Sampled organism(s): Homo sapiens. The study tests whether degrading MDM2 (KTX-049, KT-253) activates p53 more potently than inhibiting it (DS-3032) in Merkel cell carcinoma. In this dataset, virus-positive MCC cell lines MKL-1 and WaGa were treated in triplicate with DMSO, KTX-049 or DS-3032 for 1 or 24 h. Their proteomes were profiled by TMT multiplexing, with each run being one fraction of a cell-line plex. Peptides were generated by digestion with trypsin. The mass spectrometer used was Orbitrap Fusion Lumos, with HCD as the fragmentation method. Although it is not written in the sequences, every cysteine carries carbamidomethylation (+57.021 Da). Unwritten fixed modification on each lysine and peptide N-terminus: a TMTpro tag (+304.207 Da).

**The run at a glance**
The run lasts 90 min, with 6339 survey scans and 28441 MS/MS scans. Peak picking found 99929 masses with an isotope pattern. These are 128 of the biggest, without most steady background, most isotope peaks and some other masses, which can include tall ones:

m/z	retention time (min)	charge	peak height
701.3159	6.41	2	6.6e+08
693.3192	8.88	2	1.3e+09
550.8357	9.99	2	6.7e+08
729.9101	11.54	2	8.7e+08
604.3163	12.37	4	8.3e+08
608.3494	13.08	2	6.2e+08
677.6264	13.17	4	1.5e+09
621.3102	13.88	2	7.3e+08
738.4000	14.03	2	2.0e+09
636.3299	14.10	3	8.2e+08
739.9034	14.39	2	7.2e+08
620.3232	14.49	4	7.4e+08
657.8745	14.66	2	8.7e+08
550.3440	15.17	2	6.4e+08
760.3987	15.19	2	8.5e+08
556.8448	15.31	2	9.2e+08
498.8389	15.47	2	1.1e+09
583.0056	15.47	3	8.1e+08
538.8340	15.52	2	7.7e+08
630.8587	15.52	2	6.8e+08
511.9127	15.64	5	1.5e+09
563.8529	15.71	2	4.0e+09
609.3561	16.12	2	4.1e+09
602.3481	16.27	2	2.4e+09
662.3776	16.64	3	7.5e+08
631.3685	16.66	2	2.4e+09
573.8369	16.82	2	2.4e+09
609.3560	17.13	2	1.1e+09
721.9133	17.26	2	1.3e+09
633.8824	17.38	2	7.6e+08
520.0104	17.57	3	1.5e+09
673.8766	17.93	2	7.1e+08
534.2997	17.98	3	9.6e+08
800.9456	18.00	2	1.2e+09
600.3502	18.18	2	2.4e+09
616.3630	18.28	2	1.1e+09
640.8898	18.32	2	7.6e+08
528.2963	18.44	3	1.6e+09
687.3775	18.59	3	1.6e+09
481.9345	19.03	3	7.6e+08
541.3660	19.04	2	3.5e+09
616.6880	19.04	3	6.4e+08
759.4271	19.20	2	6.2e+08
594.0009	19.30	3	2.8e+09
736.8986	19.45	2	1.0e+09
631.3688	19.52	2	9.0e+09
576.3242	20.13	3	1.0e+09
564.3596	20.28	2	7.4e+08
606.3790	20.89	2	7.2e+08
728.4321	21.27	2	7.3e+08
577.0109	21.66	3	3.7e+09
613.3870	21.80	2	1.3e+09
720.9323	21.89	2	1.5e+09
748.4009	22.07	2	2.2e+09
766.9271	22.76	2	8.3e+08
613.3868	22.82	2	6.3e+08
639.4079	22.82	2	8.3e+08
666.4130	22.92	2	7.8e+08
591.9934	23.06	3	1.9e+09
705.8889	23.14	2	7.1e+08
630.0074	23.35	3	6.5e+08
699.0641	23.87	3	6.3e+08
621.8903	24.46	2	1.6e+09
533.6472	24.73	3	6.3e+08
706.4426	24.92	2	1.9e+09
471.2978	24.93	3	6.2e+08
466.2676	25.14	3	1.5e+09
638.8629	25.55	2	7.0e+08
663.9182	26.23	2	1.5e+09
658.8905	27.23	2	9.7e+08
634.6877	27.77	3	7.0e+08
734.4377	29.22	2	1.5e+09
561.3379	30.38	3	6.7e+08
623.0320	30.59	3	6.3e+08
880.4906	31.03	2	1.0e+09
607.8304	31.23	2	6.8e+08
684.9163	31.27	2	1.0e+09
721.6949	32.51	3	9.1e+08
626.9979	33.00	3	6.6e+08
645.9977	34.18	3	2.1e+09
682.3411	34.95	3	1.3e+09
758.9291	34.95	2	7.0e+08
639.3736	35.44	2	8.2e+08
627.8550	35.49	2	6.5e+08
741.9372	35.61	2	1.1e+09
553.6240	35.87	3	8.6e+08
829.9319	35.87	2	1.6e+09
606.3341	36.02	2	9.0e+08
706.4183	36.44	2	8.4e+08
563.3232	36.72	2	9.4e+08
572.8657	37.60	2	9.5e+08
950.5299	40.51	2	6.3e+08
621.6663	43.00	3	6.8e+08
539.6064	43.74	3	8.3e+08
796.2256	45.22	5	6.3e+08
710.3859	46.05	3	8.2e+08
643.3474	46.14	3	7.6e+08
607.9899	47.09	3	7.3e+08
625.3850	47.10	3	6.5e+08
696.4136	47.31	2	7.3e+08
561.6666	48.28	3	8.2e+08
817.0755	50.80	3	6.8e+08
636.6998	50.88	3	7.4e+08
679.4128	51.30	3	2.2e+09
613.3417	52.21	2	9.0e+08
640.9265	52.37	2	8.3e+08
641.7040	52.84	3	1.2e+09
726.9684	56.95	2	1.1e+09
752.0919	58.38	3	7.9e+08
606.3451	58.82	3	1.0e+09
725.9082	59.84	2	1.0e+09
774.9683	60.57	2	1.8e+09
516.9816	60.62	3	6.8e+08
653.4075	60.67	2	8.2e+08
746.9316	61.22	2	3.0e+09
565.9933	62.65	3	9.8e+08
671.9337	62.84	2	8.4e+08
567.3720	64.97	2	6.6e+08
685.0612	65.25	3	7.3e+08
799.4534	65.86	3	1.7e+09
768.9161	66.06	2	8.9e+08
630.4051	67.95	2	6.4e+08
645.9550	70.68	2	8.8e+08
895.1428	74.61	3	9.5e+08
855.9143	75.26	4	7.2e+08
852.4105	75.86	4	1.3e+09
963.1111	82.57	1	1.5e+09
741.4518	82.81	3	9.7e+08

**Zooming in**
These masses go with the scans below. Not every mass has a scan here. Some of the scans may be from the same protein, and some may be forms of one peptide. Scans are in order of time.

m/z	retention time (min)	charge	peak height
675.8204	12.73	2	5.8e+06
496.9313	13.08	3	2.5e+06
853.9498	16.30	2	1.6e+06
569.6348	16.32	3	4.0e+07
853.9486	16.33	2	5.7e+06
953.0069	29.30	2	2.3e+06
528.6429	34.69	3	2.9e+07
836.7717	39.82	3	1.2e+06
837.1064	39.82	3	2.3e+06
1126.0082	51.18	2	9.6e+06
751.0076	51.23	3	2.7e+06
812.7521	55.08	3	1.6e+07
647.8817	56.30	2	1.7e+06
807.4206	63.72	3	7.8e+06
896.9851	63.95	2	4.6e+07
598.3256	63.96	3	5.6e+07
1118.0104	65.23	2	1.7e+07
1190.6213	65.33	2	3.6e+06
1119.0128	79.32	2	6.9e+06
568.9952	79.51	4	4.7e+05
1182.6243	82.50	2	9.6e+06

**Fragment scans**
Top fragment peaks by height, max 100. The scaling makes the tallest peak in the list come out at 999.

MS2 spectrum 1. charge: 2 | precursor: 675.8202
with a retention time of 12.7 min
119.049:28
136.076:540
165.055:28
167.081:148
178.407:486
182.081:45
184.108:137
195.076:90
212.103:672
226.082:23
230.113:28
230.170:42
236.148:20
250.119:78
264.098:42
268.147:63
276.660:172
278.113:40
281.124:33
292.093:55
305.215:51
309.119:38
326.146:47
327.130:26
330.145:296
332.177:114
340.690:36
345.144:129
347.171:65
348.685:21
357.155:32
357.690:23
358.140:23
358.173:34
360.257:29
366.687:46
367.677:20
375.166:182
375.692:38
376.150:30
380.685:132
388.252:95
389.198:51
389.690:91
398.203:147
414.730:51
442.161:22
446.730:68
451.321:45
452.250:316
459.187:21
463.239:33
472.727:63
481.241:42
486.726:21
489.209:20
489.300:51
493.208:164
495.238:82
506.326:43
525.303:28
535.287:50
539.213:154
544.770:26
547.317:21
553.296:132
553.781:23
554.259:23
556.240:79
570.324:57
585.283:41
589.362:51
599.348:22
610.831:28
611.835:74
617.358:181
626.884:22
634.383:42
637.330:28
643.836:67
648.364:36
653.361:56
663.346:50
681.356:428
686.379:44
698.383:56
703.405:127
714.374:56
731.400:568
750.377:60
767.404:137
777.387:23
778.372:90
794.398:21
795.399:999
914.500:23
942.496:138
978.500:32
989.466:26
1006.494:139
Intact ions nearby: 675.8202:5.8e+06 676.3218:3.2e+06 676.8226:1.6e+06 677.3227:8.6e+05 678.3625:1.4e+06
Assignments: 182.081 y1 +Y, 345.144 y2 +Y, 459.187 y3 +N, 556.240 y4 +P, 452.250 b1 +M(+15.99), 553.296 b2 +T, 681.356 b3 +Q, 795.399 b4 +N, 1006.494 b6 +PN, 442.161 y3-NH3, 539.213 y4-NH3, 489.300 b2-CH4SO, 535.287 b2-H2O, 617.358 b3-CH4SO, 663.346 b3-H2O, 731.400 b4-CH4SO, 777.387 b4-H2O, 778.372 b4-NH3, 942.496 b6-CH4SO, 989.466 b6-NH3, 525.303 a2, 653.361 a3, 767.404 a4, 978.500 a6, 326.146 NPN internal, 375.166 PNY internal, 489.209 NPNY internal, 136.076 Imm-Y, 305.215 intact tag
Proposed peptide: M(+15.99)TQNPNYY - confident
Protein: U5 small nuclear ribonucleoprotein 200 kDa helicase (SNRNP200, O75643)

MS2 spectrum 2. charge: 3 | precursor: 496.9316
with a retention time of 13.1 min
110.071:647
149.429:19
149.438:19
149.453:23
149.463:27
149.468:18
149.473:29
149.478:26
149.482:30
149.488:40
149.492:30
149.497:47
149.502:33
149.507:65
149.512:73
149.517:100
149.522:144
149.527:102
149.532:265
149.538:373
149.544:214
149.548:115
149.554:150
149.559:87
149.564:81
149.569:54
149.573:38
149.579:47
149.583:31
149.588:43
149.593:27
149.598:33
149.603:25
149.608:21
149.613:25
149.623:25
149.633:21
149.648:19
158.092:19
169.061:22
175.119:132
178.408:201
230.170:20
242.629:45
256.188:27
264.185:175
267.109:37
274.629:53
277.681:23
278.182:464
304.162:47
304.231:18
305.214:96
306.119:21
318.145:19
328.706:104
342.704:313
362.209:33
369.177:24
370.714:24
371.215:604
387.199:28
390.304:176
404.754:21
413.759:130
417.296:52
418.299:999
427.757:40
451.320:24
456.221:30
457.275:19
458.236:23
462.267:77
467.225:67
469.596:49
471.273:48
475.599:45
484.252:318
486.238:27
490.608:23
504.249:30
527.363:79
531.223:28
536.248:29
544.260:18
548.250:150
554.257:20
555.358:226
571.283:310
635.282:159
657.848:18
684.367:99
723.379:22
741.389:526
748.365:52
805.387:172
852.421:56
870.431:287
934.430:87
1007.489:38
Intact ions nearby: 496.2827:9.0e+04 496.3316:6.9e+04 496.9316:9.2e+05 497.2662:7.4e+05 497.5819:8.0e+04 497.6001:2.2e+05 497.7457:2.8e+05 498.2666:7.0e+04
Assignments: 175.119 y1 +R, 304.162 y2 +E, 548.250 y4 +PM(+15.99), 274.629 y4(2+), 635.282 y5 +S, 318.145 y5(2+), 748.365 y6 +L, 805.387 y7 +G, 934.430 y8 +E, 536.248 y9(2+) +H, 418.299 b1 +L, 555.358 b2 +H, 278.182 b2(2+), 342.704 b3(2+) +E, 371.215 b4(2+) +G, 427.757 b5(2+) +L, 471.273 b6(2+) +S, 158.092 y1-NH3, 387.199 y3-CH4SO, 484.252 y4-CH4SO, 531.223 y4-NH3, 242.629 y4-CH4SO(2+), 571.283 y5-CH4SO, 684.367 y6-CH4SO, 741.389 y7-CH4SO, 870.431 y8-CH4SO, 1007.489 y9-CH4SO, 504.249 y9-CH4SO(2+), 362.209 b4-H2O(2+), 462.267 b6-H2O(2+), 390.304 a1, 527.363 a2, 475.599 precursor-CH4SO(3+), 267.109 HE internal, 110.071 Imm-H, 305.214 intact tag
Proposed peptide: LHEGLSPM(+15.99)ER - confident
Protein: U5 small nuclear ribonucleoprotein 200 kDa helicase (SNRNP200, O75643)

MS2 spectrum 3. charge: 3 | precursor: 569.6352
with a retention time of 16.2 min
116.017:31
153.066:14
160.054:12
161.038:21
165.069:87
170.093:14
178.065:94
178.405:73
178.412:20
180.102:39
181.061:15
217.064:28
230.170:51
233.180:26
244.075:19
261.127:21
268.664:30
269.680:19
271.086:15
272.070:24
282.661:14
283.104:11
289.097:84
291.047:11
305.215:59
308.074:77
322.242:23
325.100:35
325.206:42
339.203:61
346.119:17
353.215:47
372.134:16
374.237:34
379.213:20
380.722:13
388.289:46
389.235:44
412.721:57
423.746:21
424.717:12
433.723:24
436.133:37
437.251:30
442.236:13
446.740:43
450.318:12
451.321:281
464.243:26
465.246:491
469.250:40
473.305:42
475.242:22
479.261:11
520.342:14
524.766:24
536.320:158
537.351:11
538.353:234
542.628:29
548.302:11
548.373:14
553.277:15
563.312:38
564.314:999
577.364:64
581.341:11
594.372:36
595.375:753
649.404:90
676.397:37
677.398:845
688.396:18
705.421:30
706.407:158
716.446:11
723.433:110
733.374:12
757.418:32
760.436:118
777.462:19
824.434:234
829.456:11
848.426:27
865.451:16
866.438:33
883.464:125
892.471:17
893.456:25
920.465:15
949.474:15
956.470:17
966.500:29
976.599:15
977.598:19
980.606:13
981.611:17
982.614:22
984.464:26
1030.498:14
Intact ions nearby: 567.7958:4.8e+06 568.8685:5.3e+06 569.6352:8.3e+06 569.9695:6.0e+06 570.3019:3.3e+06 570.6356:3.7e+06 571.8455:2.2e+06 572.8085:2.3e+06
Assignments: 451.321 y1 +K, 538.353 y2 +S, 269.680 y2(2+), 595.375 y3 +G, 723.433 y4 +Q, 883.464 y5 +C, 442.236 y5(2+), 1030.498 y6 +M(+15.99), 465.246 b1 +C, 564.314 b2 +V, 677.398 b3 +I, 824.434 b4 +M(+15.99), 984.464 b5 +C, 520.342 y2-H2O, 577.364 y3-H2O, 705.421 y4-H2O, 706.407 y4-NH3, 353.215 y4-H2O(2+), 865.451 y5-H2O, 866.438 y5-NH3, 433.723 y5-NH3(2+), 966.500 y6-CH4SO, 760.436 b4-CH4SO, 920.465 b5-CH4SO, 437.251 a1, 536.320 a2, 649.404 a3, 956.470 a5, 548.302 precursor-CH4SO(3+), 261.127 IM(+15.99) internal, 289.097 CQ internal, 308.074 M(+15.99)C internal, 346.119 CQG internal, 436.133 M(+15.99)CQ internal, 305.215 intact tag
Proposed peptide: CVIM(+15.99)CQGSK - confident
Protein: U5 small nuclear ribonucleoprotein 200 kDa helicase (SNRNP200, O75643)

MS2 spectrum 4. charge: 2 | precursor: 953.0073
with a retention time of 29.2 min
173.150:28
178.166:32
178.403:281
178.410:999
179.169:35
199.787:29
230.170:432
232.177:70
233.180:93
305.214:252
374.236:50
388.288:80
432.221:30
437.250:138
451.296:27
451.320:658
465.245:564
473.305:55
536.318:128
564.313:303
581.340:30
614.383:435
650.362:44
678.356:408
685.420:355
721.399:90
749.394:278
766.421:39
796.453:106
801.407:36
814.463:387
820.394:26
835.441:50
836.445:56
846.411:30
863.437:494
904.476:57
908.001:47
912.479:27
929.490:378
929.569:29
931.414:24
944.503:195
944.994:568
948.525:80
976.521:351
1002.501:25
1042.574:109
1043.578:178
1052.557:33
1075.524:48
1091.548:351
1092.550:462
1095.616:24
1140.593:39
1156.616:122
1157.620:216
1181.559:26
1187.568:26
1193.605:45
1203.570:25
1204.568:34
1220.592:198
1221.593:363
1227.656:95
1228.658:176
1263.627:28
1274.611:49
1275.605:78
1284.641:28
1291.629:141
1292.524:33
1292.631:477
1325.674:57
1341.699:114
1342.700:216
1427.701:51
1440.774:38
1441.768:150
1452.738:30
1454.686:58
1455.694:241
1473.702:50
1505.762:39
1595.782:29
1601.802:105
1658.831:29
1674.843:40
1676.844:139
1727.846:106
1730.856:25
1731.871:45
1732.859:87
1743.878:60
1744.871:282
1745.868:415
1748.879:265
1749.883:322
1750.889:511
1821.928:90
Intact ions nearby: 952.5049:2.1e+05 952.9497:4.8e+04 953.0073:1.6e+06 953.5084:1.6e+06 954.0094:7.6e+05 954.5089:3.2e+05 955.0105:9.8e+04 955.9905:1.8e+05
Assignments: 451.320 y1 +K, 614.383 y2 +Y, 685.420 y3 +A, 814.463 y4 +E, 929.490 y5 +D, 1042.574 y6 +I, 1156.616 y7 +N, 1227.656 y8 +A, 1341.699 y9 +N, 1440.774 y10 +V, 465.245 b1 +C, 564.313 b2 +V, 678.356 b3 +N, 749.394 b4 +A, 863.437 b5 +N, 976.521 b6 +I, 1091.548 b7 +D, 1220.592 b8 +E, 1291.629 b9 +A, 1454.686 b10 +Y, 796.453 y4-H2O, 846.411 b5-NH3, 1203.570 b8-NH3, 1274.611 b9-NH3, 437.250 a1, 536.318 a2, 650.362 a3, 721.399 a4, 835.441 a5, 948.525 a6, 1263.627 a9, 305.214 intact tag, 1092.550 b7 iso1, 1204.568 b8-NH3 iso1
Proposed peptide: CVNANIDEAYK - confident
Protein: Replication factor C subunit 2 (RFC2, P35250)

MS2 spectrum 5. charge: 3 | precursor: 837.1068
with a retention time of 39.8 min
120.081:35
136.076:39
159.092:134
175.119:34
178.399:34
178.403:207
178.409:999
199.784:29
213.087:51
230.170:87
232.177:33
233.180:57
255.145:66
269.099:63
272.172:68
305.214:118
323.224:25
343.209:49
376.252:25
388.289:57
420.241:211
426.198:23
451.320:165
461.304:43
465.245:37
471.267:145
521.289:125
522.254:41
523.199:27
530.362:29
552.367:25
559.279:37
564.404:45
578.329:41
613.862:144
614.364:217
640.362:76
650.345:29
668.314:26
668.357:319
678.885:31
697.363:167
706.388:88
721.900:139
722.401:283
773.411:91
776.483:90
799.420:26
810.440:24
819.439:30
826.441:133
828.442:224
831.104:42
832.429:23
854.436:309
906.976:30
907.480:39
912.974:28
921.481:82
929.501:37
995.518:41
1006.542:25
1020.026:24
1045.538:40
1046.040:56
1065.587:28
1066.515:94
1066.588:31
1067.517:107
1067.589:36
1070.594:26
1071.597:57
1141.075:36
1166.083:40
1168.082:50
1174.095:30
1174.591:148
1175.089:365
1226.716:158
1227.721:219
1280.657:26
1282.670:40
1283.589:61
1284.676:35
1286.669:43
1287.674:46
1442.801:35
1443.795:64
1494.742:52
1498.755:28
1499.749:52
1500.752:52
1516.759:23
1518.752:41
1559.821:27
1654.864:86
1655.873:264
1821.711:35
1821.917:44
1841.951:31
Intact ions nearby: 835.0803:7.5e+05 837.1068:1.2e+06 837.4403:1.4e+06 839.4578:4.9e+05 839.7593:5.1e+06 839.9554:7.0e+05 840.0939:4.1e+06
Assignments: 175.119 y1 +R, 272.172 y2 +P, 343.209 y3 +A, 471.267 y4 +Q, 697.363 y6 +PE, 1226.716 y8 +PK, 613.862 y8(2+), 1442.801 y10 +SE, 721.900 y10(2+), 1654.864 y12 +PD, 420.241 b1 +D, 521.289 b2 +T, 668.357 b3 +F, 854.436 b4 +W, 1066.515 b6 +PD, 255.145 y2-NH3, 650.345 b3-H2O, 640.362 a3, 826.441 a4, 831.104 precursor-NH3(3+), 426.198 PEQA internal, 120.081 Imm-F, 159.092 Imm-W, 305.214 intact tag, 614.364 y8(2+) iso1, 722.401 y10(2+) iso1, 1067.517 b6 iso1, 1227.721 y8 iso1, 1443.795 y10 iso1, 1655.873 y12 iso1
Proposed peptide: DTFWPDSEPKPEQAPR picked at isotope +1 - confident
Protein: Zinc finger protein GLI4 (GLI4, P10075)

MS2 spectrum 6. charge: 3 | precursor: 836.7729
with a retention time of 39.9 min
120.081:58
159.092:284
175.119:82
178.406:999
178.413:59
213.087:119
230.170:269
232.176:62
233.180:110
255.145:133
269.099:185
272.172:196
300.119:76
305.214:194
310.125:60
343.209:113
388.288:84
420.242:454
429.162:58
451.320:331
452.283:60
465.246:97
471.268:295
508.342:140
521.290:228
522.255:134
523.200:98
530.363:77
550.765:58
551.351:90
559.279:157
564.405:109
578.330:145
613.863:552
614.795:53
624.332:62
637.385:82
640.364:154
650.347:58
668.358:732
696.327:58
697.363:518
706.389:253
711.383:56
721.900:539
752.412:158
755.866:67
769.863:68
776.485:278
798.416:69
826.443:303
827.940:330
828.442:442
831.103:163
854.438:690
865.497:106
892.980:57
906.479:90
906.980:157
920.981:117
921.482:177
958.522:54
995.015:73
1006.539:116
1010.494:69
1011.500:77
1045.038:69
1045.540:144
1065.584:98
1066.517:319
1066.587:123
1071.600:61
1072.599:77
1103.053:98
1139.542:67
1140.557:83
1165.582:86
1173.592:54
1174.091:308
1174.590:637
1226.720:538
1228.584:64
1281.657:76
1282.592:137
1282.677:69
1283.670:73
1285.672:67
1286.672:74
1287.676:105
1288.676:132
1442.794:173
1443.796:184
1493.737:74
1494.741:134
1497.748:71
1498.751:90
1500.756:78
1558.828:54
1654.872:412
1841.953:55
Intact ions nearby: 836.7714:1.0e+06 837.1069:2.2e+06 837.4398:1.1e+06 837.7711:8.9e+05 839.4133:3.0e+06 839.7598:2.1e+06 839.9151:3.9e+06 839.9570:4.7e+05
Assignments: 175.119 y1 +R, 272.172 y2 +P, 343.209 y3 +A, 471.268 y4 +Q, 697.363 y6 +PE, 1226.720 y8 +PK, 613.863 y8(2+), 1442.794 y10 +SE, 721.900 y10(2+), 1654.872 y12 +PD, 827.940 y12(2+), 920.981 y13(2+) +W, 1045.038 y15(2+) +TF, 420.242 b1 +D, 521.290 b2 +T, 668.358 b3 +F, 854.438 b4 +W, 1066.517 b6 +PD, 1282.592 b8 +SE, 906.479 b10(2+) +PK, 255.145 y2-NH3, 650.347 b3-H2O, 640.364 a3, 826.443 a4, 831.103 precursor-NH3(3+), 213.087 PD internal, 300.119 PDS internal, 429.162 PDSE internal, 530.363 PK internal, 958.522 PDSEPK internal, 120.081 Imm-F, 159.092 Imm-W, 305.214 intact tag, 828.442 y12(2+) iso1, 906.980 b10(2+) iso1, 921.482 y13(2+) iso1, 1045.540 y15(2+) iso1, 1443.796 y10 iso1
Proposed peptide: DTFWPDSEPKPEQAPR - confident
Protein: Zinc finger protein GLI4 (GLI4, P10075)

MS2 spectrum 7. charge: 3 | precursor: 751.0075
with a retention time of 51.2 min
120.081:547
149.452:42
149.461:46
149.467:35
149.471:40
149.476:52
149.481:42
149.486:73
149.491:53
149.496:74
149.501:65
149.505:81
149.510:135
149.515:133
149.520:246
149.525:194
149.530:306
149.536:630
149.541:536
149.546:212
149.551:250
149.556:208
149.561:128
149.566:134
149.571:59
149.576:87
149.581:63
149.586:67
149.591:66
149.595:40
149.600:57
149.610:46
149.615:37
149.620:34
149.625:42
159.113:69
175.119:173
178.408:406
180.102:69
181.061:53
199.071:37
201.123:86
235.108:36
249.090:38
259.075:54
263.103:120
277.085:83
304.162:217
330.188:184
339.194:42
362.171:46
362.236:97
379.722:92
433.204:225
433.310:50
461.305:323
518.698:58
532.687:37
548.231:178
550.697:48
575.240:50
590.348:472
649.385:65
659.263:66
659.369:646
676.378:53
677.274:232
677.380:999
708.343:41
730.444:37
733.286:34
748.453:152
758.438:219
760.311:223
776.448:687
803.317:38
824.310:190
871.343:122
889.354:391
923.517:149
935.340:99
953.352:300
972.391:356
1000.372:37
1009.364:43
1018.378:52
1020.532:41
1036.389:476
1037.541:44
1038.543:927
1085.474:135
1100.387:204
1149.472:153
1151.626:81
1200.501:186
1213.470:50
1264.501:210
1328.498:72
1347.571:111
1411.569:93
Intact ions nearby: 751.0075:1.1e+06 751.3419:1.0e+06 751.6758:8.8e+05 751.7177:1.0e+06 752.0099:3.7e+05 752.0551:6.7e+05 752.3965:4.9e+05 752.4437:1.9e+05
Assignments: 175.119 y1 +R, 304.162 y2 +E, 433.204 y3 +E, 548.231 y4 +D, 677.274 y5 +E, 824.310 y6 +M(+15.99), 953.352 y7 +E, 1100.387 y8 +M(+15.99), 550.697 y8(2+), 1213.470 y9 +I, 1328.498 y10 +D, 362.236 b1 +G, 461.305 b2 +V, 590.348 b3 +E, 677.380 b4 +S, 776.448 b5 +V, 923.517 b6 +F, 1038.543 b7 +D, 1151.626 b8 +I, 659.263 y5-H2O, 760.311 y6-CH4SO, 889.354 y7-CH4SO, 935.340 y7-H2O, 1036.389 y8-CH4SO, 518.698 y8-CH4SO(2+), 1149.472 y9-CH4SO, 1264.501 y10-CH4SO, 1411.569 y11-CH4SO, 659.369 b4-H2O, 758.438 b5-H2O, 1020.532 b7-H2O, 433.310 a2, 649.385 a4, 748.453 a5, 235.108 FD-CO internal, 249.090 M(+15.99)E-CO internal, 259.075 M(+15.99)E-H2O internal, 263.103 FD internal, 277.085 M(+15.99)E internal, 362.171 VFD internal, 120.081 Imm-F
Proposed peptide: GVESVFDIM(+15.99)EM(+15.99)EDEER - confident
Protein: U5 small nuclear ribonucleoprotein 200 kDa helicase (SNRNP200, O75643)

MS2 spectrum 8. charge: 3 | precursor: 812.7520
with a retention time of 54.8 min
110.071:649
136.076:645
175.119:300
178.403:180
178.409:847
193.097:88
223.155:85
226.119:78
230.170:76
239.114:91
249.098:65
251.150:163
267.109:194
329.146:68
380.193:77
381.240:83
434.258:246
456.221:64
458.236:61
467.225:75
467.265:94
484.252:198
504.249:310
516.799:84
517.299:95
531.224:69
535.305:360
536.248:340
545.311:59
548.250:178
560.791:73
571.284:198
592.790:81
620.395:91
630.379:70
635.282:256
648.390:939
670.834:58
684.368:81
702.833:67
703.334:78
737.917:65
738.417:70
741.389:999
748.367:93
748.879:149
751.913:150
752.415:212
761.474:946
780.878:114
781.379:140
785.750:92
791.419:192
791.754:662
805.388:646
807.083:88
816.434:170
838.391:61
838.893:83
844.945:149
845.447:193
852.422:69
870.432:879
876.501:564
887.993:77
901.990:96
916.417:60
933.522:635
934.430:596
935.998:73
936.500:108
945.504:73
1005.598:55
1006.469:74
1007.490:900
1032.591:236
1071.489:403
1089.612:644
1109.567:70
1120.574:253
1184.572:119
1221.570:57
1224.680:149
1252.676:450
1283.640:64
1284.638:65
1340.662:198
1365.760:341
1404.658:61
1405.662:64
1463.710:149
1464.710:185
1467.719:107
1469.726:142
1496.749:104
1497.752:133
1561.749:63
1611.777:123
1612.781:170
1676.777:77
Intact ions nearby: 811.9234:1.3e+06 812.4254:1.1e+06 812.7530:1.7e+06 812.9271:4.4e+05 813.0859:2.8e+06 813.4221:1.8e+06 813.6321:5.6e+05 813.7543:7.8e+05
Against scan 2, this peptide measures about 947.46 Da heavier. Recurring here: scan 2's y1, y4, y5, y6, y7, y8 and y9(2+). Moved by the same mass, divided by the ion's charge: scan 2's b1 to 1365.760 (b10 here), b2(2+) to 751.913 (b11(2+) here), b3(2+) to 816.434 (b12(2+) here), b4(2+) to 844.945 (b13(2+) here).
Assignments: 175.119 y1 +R, 548.250 y4 +PM(+15.99)E, 635.282 y5 +S, 748.367 y6 +L, 805.388 y7 +G, 934.430 y8 +E, 1071.489 y9 +H, 536.248 y9(2+), 1184.572 y10 +L, 592.790 y10(2+), 1404.658 y12 +GY, 702.833 y12(2+), 780.878 y14(2+) +GV, 838.391 y15(2+) +N(+0.98), 434.258 b1 +E, 535.305 b2 +T, 648.390 b3 +L, 761.474 b4 +L, 876.501 b5 +N(+0.98), 933.522 b6 +G, 1032.591 b7 +V, 1089.612 b8 +G, 1252.676 b9 +Y, 1365.760 b10 +L, 751.913 b11(2+) +H, 816.434 b12(2+) +E, 844.945 b13(2+) +G, 484.252 y4-CH4SO, 531.224 y4-NH3, 571.284 y5-CH4SO, 684.368 y6-CH4SO, 741.389 y7-CH4SO, 870.432 y8-CH4SO, 916.417 y8-H2O, 1007.490 y9-CH4SO, 504.249 y9-CH4SO(2+), 1120.574 y10-CH4SO, 560.791 y10-CH4SO(2+), 1283.640 y11-CH4SO, 1340.662 y12-CH4SO, 670.834 y12-CH4SO(2+), 1496.749 y14-CH4SO, 748.879 y14-CH4SO(2+), 1611.777 y15-CH4SO, 517.299 b2-H2O, 630.379 b3-H2O, 935.998 b15-H2O(2+), 620.395 a3, 1224.680 a9, 791.419 precursor-CH4SO(3+), 807.083 precursor-NH3(3+), 223.155 LH-CO internal, 239.114 HE-CO internal, 249.098 HE-H2O internal, 251.150 LH internal, 267.109 HE internal, 329.146 N(+0.98)GVG internal, 380.193 LHE internal, 110.071 Imm-H, 136.076 Imm-Y, 703.334 y12(2+) iso1, 752.415 b11(2+) iso1, 781.379 y14(2+) iso1, 838.893 y15(2+) iso1, 845.447 b13(2+) iso1, 936.500 b15-H2O(2+) iso1, 1284.638 y11-CH4SO iso1, 1405.662 y12 iso1, 1497.752 y14-CH4SO iso1, 1612.781 y15-CH4SO iso1
Proposed peptide: ETLLN(+0.98)GVGYLHEGLSPM(+15.99)ER - fairly confident
Protein: U5 small nuclear ribonucleoprotein 200 kDa helicase (SNRNP200, O75643)

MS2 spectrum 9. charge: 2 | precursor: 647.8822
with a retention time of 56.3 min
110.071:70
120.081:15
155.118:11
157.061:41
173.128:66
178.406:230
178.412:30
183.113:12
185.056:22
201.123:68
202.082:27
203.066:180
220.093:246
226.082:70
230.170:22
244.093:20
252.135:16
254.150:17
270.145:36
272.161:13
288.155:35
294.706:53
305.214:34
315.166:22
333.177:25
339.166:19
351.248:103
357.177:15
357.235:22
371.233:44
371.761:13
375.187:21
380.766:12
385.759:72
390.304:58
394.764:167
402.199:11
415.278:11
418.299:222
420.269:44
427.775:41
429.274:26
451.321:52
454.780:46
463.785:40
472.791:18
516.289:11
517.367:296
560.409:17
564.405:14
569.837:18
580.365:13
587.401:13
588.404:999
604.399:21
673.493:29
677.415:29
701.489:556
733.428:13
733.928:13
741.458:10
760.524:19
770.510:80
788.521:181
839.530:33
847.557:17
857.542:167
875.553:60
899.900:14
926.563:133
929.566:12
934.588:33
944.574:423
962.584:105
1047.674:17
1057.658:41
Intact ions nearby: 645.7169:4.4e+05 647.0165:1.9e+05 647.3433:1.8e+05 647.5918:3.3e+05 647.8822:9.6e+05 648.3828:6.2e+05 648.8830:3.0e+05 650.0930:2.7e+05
Assignments: 220.093 y2 +SN, 333.177 y3 +L, 418.299 b1 +I, 517.367 b2 +V, 588.404 b3 +A, 701.489 b4 +L, 788.521 b5 +S, 875.553 b6 +S, 962.584 b7 +S, 202.082 y2-H2O, 203.066 y2-NH3, 315.166 y3-H2O, 402.199 y4-H2O, 770.510 b5-H2O, 857.542 b6-H2O, 944.574 b7-H2O, 1057.658 b8-H2O, 390.304 a1, 560.409 a3, 673.493 a4, 760.524 a5, 847.557 a6, 934.588 a7, 173.128 LS-CO internal, 183.113 LS-H2O internal, 201.123 LS internal, 254.150 ALS-H2O internal, 270.145 LSS-H2O internal, 272.161 ALS internal, 288.155 LSS internal, 375.187 LSSS internal, 305.214 intact tag
Proposed peptide: IVALSSSLSN - confident
Protein: U5 small nuclear ribonucleoprotein 200 kDa helicase (SNRNP200, O75643)

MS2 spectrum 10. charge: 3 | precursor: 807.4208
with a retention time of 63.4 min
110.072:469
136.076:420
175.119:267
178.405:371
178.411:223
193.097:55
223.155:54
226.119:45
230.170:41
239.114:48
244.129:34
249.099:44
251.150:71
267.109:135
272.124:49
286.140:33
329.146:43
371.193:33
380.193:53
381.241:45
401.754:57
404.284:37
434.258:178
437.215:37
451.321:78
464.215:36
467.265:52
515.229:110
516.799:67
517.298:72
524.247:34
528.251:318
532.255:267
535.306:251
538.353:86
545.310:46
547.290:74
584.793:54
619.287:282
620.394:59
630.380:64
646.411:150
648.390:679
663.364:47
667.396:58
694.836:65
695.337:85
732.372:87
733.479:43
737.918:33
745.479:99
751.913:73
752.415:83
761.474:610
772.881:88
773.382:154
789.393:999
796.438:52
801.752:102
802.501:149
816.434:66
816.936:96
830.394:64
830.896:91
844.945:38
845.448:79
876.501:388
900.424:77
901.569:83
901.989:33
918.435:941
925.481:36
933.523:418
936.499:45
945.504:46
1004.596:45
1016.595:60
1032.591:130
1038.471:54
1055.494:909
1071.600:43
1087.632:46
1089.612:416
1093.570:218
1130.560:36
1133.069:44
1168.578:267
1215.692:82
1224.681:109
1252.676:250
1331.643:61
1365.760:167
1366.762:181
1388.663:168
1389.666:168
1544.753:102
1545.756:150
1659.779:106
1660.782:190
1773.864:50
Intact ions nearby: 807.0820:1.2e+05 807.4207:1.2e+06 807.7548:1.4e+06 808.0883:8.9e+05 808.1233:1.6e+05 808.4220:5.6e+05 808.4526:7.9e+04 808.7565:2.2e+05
Compared with scan 8, this peptide measures about 15.99 Da lighter. The peaks in common include that scan's b7, b8, b9, b10, b11(2+), b12(2+), b13(2+) and y1. Shifted by that mass: scan 8's y4 to 532.255, y5 to 619.287, y6 to 732.372, y7 to 789.393, y8 to 918.435.
Assignments: 175.119 y1 +R, 532.255 y4 +PME, 619.287 y5 +S, 732.372 y6 +L, 789.393 y7 +G, 918.435 y8 +E, 1055.494 y9 +H, 528.251 y9(2+), 1168.578 y10 +L, 584.793 y10(2+), 1331.643 y11 +Y, 1388.663 y12 +G, 694.836 y12(2+), 1544.753 y14 +GV, 772.881 y14(2+), 1659.779 y15 +N(+0.98), 830.394 y15(2+), 434.258 b1 +E, 535.306 b2 +T, 648.390 b3 +L, 761.474 b4 +L, 876.501 b5 +N(+0.98), 933.523 b6 +G, 1032.591 b7 +V, 1089.612 b8 +G, 1252.676 b9 +Y, 1365.760 b10 +L, 751.913 b11(2+) +H, 816.434 b12(2+) +E, 844.945 b13(2+) +G, 515.229 y4-NH3, 900.424 y8-H2O, 1038.471 y9-NH3, 517.298 b2-H2O, 630.380 b3-H2O, 1071.600 b8-H2O, 936.499 b15-NH3(2+), 620.394 a3, 733.479 a4, 1004.596 a7, 1224.681 a9, 801.752 precursor-NH3(3+), 223.155 LH-CO internal, 239.114 HE-CO internal, 249.099 HE-H2O internal, 251.150 LH internal, 267.109 HE internal, 272.124 N(+0.98)GV internal, 286.140 LN(+0.98)G internal, 329.146 N(+0.98)GVG internal, 380.193 LHE internal, 437.215 LHEG internal, 110.072 Imm-H, 136.076 Imm-Y, 695.337 y12(2+) iso1, 752.415 b11(2+) iso1, 773.382 y14(2+) iso1, 816.936 b12(2+) iso1, 830.896 y15(2+) iso1, 1366.762 b10 iso1, 1389.666 y12 iso1, 1545.756 y14 iso1, 1660.782 y15 iso1
Proposed peptide: ETLLN(+0.98)GVGYLHEGLSPMER - confident
Protein: U5 small nuclear ribonucleoprotein 200 kDa helicase (SNRNP200, O75643)

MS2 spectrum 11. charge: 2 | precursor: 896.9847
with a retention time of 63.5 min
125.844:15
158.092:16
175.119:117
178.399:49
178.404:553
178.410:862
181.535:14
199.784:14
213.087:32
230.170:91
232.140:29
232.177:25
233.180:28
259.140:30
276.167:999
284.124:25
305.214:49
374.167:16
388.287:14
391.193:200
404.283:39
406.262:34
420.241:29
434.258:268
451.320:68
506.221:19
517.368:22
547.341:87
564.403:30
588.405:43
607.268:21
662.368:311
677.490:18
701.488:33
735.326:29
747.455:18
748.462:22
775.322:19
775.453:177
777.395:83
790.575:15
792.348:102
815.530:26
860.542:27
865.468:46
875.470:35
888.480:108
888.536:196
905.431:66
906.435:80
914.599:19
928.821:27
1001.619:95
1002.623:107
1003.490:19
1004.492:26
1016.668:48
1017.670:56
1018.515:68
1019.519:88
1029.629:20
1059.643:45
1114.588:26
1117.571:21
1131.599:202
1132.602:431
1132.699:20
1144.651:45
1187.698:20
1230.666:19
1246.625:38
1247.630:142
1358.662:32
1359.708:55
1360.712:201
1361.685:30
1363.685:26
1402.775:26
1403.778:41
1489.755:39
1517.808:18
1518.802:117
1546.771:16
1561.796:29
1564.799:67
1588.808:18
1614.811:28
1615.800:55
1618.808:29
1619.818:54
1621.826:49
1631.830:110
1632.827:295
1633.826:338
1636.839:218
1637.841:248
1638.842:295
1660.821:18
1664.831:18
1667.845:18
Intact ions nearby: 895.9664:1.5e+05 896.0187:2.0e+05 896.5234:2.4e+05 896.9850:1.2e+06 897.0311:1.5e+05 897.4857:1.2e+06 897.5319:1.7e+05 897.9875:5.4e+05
Assignments: 175.119 y1 +R, 276.167 y2 +T, 391.193 y3 +D, 506.221 y4 +D, 607.268 y5 +T, 735.326 y6 +Q, 792.348 y7 +G, 905.431 y8 +L, 1018.515 y9 +L, 1131.599 y10 +L, 1246.625 y11 +D, 1359.708 y12 +I, 434.258 b1 +E, 547.341 b2 +I, 662.368 b3 +D, 775.453 b4 +L, 888.536 b5 +L, 1001.619 b6 +L, 1402.775 b10, 1517.808 b11 +D, 158.092 y1-NH3, 259.140 y2-NH3, 374.167 y3-NH3, 775.322 y7-NH3, 406.262 a1, 747.455 a4, 860.542 a5, 305.214 intact tag, 1002.623 b6 iso1, 1403.778 b10 iso1
Proposed peptide: EIDLLLGQTDDTR - confident
Protein: U5 small nuclear ribonucleoprotein 200 kDa helicase (SNRNP200, O75643)

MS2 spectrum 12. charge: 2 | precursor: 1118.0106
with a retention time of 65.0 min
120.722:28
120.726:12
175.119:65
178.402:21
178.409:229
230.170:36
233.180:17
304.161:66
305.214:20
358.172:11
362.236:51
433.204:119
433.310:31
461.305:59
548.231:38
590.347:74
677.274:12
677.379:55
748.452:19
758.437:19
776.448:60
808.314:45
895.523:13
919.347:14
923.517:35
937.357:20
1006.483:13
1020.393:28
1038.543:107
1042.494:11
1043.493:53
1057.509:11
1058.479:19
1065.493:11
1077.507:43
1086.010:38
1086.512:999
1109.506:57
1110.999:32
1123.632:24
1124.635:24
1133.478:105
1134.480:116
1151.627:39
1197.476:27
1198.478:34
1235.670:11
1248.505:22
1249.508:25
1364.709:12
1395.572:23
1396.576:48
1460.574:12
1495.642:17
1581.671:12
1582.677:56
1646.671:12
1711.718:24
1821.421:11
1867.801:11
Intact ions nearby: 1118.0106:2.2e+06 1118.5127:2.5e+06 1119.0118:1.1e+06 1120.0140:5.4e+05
Against scan 7, this peptide measures about 15.99 Da lighter. Recurring here: that scan's b6, b7, b8, y1, y2, y3, y4 and y5. Shifted by that mass: that scan's y6 to 808.314, y7 to 937.357, y9 to 1197.476.
Assignments: 175.119 y1 +R, 304.161 y2 +E, 433.204 y3 +E, 548.231 y4 +D, 677.274 y5 +E, 808.314 y6 +M, 937.357 y7 +E, 1197.476 y9 +IM(+15.99), 362.236 b1 +G, 461.305 b2 +V, 590.347 b3 +E, 677.379 b4 +S, 776.448 b5 +V, 923.517 b6 +F, 1038.543 b7 +D, 1151.627 b8 +I, 919.347 y7-H2O, 1020.393 y8-CH4SO, 1133.478 y9-CH4SO, 1248.505 y10-CH4SO, 1395.572 y11-CH4SO, 1581.671 y13-CH4SO, 758.437 b5-H2O, 433.310 a2, 748.452 a5, 895.523 a6, 1123.632 a8, 1086.010 precursor-CH4SO(2+), 1109.506 precursor-NH3(2+), 305.214 intact tag, 1124.635 a8 iso1, 1134.480 y9-CH4SO iso1, 1198.478 y9 iso1, 1249.508 y10-CH4SO iso1
Proposed peptide: GVESVFDIM(+15.99)EMEDEER - confident
Protein: U5 small nuclear ribonucleoprotein 200 kDa helicase (SNRNP200, O75643)

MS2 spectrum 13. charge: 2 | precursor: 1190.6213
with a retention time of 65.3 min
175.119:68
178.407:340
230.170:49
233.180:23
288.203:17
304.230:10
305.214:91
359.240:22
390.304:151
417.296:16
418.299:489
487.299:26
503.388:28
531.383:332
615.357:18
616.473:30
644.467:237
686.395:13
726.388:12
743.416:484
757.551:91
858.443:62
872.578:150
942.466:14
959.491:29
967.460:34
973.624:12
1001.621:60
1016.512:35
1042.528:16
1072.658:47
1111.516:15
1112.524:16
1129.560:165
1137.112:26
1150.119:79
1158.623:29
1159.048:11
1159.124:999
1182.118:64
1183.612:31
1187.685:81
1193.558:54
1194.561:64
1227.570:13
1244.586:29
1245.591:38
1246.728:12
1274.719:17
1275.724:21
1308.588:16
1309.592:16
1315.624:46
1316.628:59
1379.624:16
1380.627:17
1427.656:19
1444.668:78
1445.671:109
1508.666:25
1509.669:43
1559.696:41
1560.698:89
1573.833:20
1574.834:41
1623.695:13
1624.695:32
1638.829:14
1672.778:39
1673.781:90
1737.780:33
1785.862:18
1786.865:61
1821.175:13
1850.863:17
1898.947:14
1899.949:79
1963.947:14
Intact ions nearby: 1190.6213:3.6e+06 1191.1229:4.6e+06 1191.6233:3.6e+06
Assignments: 175.119 y1 +R, 288.203 y2 +L, 359.240 y3 +A, 487.299 y4 +Q, 615.357 y5 +Q, 686.395 y6 +A, 743.416 y7 +G, 858.443 y8 +D, 959.491 y9 +T, 1193.558 y11 +SM(+15.99), 1308.588 y12 +D, 1379.624 y13 +A, 1508.666 y14 +E, 1623.695 y15 +D, 418.299 b1 +I, 531.383 b2 +I, 644.467 b3 +I, 757.551 b4 +L, 872.578 b5 +D, 1001.621 b6 +E, 1072.658 b7 +A, 1187.685 b8 +D, 1274.719 b9 +S, 726.388 y7-NH3, 942.466 y9-NH3, 1042.528 y10-CH4SO, 1129.560 y11-CH4SO, 1244.586 y12-CH4SO, 1315.624 y13-CH4SO, 1444.668 y14-CH4SO, 1559.696 y15-CH4SO, 1672.778 y16-CH4SO, 1785.862 y17-CH4SO, 1898.947 y18-CH4SO, 1573.833 b12-CH4SO, 390.304 a1, 503.388 a2, 616.473 a3, 973.624 a6, 1246.728 a9, 1158.623 precursor-CH4SO(2+), 1182.118 precursor-NH3(2+), 305.214 intact tag, 1194.561 y11 iso1, 1245.591 y12-CH4SO iso1, 1275.724 b9 iso1, 1309.592 y12 iso1, 1316.628 y13-CH4SO iso1, 1380.627 y13 iso1, 1445.671 y14-CH4SO iso1, 1509.669 y14 iso1
Proposed peptide: IIILDEADSM(+15.99)TDGAQQALR - confident
Protein: Replication factor C subunit 2 (RFC2, P35250)

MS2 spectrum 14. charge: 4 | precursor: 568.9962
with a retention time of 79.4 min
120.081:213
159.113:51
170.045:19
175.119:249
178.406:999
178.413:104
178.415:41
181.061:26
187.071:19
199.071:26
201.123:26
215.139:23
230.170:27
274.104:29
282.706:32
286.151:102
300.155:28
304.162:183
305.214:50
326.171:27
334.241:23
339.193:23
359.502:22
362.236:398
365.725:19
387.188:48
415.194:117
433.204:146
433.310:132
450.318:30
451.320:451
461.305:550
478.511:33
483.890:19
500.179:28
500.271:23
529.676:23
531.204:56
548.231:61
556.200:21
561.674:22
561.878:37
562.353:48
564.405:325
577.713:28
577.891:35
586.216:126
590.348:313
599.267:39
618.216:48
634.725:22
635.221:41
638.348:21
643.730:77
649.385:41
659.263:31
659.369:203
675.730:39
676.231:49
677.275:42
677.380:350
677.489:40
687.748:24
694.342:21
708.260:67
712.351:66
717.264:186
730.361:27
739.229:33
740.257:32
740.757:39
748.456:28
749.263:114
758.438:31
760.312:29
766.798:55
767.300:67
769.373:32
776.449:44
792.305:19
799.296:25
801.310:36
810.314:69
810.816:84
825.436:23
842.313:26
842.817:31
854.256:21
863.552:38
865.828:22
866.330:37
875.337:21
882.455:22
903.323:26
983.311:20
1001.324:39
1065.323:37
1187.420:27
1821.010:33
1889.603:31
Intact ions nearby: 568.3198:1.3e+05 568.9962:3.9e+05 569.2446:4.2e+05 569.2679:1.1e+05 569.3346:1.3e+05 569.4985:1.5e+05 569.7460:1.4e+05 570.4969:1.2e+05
Relative to scan 7, the neutral mass is about 21.96 Da heavier. Shared peaks include scan 7's b3, b4, b5, y1, y2, y3, y4 and y5. Shifted by that mass, divided by the ion's charge: that scan's y8(2+) to 561.674.
Assignments: 175.119 y1 +R, 304.162 y2 +E, 433.204 y3 +E, 548.231 y4 +D, 677.275 y5 +E, 561.674 y8(2+) +M(+15.99)E(+37.95)M, 618.216 y9(2+) +I, 675.730 y10(2+) +D, 749.263 y11(2+) +F, 842.313 y13(2+) +SV, 362.236 b1 +G, 461.305 b2 +V, 590.348 b3 +E, 677.380 b4 +S, 776.449 b5 +V, 286.151 y2-H2O, 415.194 y3-H2O, 531.204 y4-NH3, 659.263 y5-H2O, 529.676 y8-CH4SO(2+), 586.216 y9-CH4SO(2+), 643.730 y10-CH4SO(2+), 717.264 y11-CH4SO(2+), 740.257 y11-H2O(2+), 740.757 y11-NH3(2+), 810.314 y13-CH4SO(2+), 659.369 b4-H2O, 758.438 b5-H2O, 334.241 a1, 433.310 a2, 562.353 a3, 649.385 a4, 748.456 a5, 120.081 Imm-F, 305.214 intact tag, 676.231 y10(2+) iso1, 810.816 y13-CH4SO(2+) iso1, 842.817 y13(2+) iso1
Proposed peptide: GVESVFDIM(+15.99)EMEDEER with a calcium ion in place of two protons (+37.947 Da); the site is not settled - leaning; alternatively GVESVFDIMEM(+15.99)EDEER plus a calcium ion in place of two protons (+37.947 Da), site not determined - doubtful
Protein: U5 small nuclear ribonucleoprotein 200 kDa helicase (SNRNP200, O75643)

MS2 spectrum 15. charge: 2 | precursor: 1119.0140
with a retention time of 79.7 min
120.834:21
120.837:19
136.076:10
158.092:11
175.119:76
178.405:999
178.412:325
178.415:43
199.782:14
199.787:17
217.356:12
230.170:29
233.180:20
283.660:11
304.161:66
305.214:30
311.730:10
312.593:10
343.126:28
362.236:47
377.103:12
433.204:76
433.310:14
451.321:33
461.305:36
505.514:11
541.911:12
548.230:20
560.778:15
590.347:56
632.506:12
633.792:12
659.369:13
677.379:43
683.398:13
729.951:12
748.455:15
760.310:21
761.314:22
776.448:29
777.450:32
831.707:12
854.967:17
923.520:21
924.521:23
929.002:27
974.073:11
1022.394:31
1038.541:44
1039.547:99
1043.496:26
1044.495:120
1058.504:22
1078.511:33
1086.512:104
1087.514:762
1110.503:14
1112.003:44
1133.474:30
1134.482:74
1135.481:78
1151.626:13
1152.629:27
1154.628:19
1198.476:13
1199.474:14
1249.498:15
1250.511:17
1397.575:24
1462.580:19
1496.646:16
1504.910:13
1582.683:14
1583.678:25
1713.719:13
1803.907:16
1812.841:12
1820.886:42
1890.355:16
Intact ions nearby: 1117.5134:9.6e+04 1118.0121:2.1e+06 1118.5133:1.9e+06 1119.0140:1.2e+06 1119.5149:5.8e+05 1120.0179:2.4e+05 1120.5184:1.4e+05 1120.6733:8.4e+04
Assignments: 175.119 y1 +R, 304.161 y2 +E, 433.204 y3 +E, 548.230 y4 +D, 362.236 b1 +G, 461.305 b2 +V, 590.347 b3 +E, 677.379 b4 +S, 776.448 b5 +V, 923.520 b6 +F, 1038.541 b7 +D, 1151.626 b8 +I, 158.092 y1-NH3, 1133.474 y9-CH4SO, 659.369 b4-H2O, 433.310 a2, 748.455 a5, 305.214 intact tag, 777.450 b5 iso1, 924.521 b6 iso1, 1039.547 b7 iso1, 1134.482 y9-CH4SO iso1, 1135.481 y9-CH4SO iso2, 1152.629 b8 iso1
Proposed peptide: GVESVFDIM(+15.99)EMEDEER picked at isotope +2 - tentative; alternatively GVESVFDIMEM(+15.99)EDEER picked at isotope +2 - doubtful
Protein: U5 small nuclear ribonucleoprotein 200 kDa helicase (SNRNP200, O75643)

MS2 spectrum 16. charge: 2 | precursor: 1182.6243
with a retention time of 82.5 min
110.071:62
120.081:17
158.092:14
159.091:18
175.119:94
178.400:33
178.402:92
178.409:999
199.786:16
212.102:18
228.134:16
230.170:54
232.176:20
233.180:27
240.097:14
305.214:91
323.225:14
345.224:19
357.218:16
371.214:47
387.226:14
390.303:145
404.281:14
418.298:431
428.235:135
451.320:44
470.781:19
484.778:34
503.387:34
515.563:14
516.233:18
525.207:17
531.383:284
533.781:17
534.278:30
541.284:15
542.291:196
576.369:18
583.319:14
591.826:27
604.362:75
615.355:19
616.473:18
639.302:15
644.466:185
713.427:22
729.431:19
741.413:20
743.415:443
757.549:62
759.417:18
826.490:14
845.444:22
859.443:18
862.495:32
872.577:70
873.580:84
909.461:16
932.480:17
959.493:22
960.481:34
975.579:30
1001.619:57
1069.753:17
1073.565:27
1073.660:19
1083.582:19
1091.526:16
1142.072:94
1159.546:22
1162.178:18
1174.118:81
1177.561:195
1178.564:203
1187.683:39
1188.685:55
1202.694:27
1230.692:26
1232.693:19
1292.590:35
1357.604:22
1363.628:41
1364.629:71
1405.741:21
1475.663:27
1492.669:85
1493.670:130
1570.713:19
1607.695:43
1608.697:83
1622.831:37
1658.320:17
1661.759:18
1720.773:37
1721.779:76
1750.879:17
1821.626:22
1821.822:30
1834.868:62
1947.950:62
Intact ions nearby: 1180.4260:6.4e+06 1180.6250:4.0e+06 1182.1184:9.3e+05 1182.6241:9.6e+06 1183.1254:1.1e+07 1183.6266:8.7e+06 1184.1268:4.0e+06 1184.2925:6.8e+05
Compared with scan 13, this peptide measures about 15.99 Da lighter. The peaks in common include scan 13's b4, b5, b6, b8, y1, y5, y7 and y9. Shifted by that mass: that scan's y11 to 1177.561, y12 to 1292.590, y13 to 1363.628, y14 to 1492.669, y15 to 1607.695.
Assignments: 175.119 y1 +R, 615.355 y5, 743.415 y7 +GA, 959.493 y9 +TD, 1177.561 y11 +SM, 1292.590 y12 +D, 1363.628 y13 +A, 1492.669 y14 +E, 1607.695 y15 +D, 1720.773 y16 +L, 418.298 b1 +I, 531.383 b2 +I, 644.466 b3 +I, 757.549 b4 +L, 872.577 b5 +D, 1001.619 b6 +E, 1187.683 b8 +AD, 158.092 y1-NH3, 1159.546 y11-H2O, 390.303 a1, 503.387 a2, 616.473 a3, 1174.118 precursor-NH3(2+), 305.214 intact tag, 1178.564 y11 iso1, 1188.685 b8 iso1, 1493.670 y14 iso1, 1608.697 y15 iso1, 1721.779 y16 iso1
Proposed peptide: IIILDEADSMTDGAQQALR - confident
Protein: Replication factor C subunit 2 (RFC2, P35250)

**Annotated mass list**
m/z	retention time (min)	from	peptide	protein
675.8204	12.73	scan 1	M(+15.99)TQNPNYY	SNRNP200
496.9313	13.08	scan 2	LHEGLSPM(+15.99)ER	SNRNP200
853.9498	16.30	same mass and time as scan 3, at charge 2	CVIM(+15.99)CQGSK	SNRNP200
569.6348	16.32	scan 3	CVIM(+15.99)CQGSK	SNRNP200
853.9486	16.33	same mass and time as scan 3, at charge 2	CVIM(+15.99)CQGSK	SNRNP200
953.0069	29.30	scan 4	CVNANIDEAYK	RFC2
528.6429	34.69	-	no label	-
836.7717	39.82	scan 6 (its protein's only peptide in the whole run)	DTFWPDSEPKPEQAPR	GLI4 (rests on one peptide)
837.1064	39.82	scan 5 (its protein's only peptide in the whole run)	DTFWPDSEPKPEQAPR picked at isotope +1	GLI4 (rests on one peptide)
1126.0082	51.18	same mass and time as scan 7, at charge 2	GVESVFDIM(+15.99)EM(+15.99)EDEER	SNRNP200
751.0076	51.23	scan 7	GVESVFDIM(+15.99)EM(+15.99)EDEER	SNRNP200
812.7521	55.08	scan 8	ETLLN(+0.98)GVGYLHEGLSPM(+15.99)ER	SNRNP200
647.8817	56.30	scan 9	IVALSSSLSN	SNRNP200
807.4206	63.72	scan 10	ETLLN(+0.98)GVGYLHEGLSPMER	SNRNP200
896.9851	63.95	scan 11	EIDLLLGQTDDTR	SNRNP200
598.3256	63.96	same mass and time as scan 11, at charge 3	EIDLLLGQTDDTR	SNRNP200
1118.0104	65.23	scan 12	GVESVFDIM(+15.99)EMEDEER	SNRNP200
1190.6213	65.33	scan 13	IIILDEADSM(+15.99)TDGAQQALR	RFC2
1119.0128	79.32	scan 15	GVESVFDIM(+15.99)EMEDEER picked at isotope +2 (site uncertain)	SNRNP200
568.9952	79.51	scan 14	GVESVFDIM(+15.99)EMEDEER and a calcium ion in place of two protons (+37.947 Da), position not fixed by the fragments (site uncertain)	SNRNP200
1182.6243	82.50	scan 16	IIILDEADSMTDGAQQALR	RFC2

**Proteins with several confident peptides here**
- Scans 1, 2, 3, 7, 8, 9, 10, 11, 12, 14 and 15: 7 peptides of U5 small nuclear ribonucleoprotein 200 kDa helicase (SNRNP200, O75643). These scans cover residues 156-168, 1487-1496, 1611-1629, 1702-1710, 1764-1771 and 1978-1993 of its 2136 residues.
- Scans 4, 13 and 16: 2 peptides of Replication factor C subunit 2 (RFC2, P35250). These scans cover residues 137-155 and 270-280 of its 354 residues.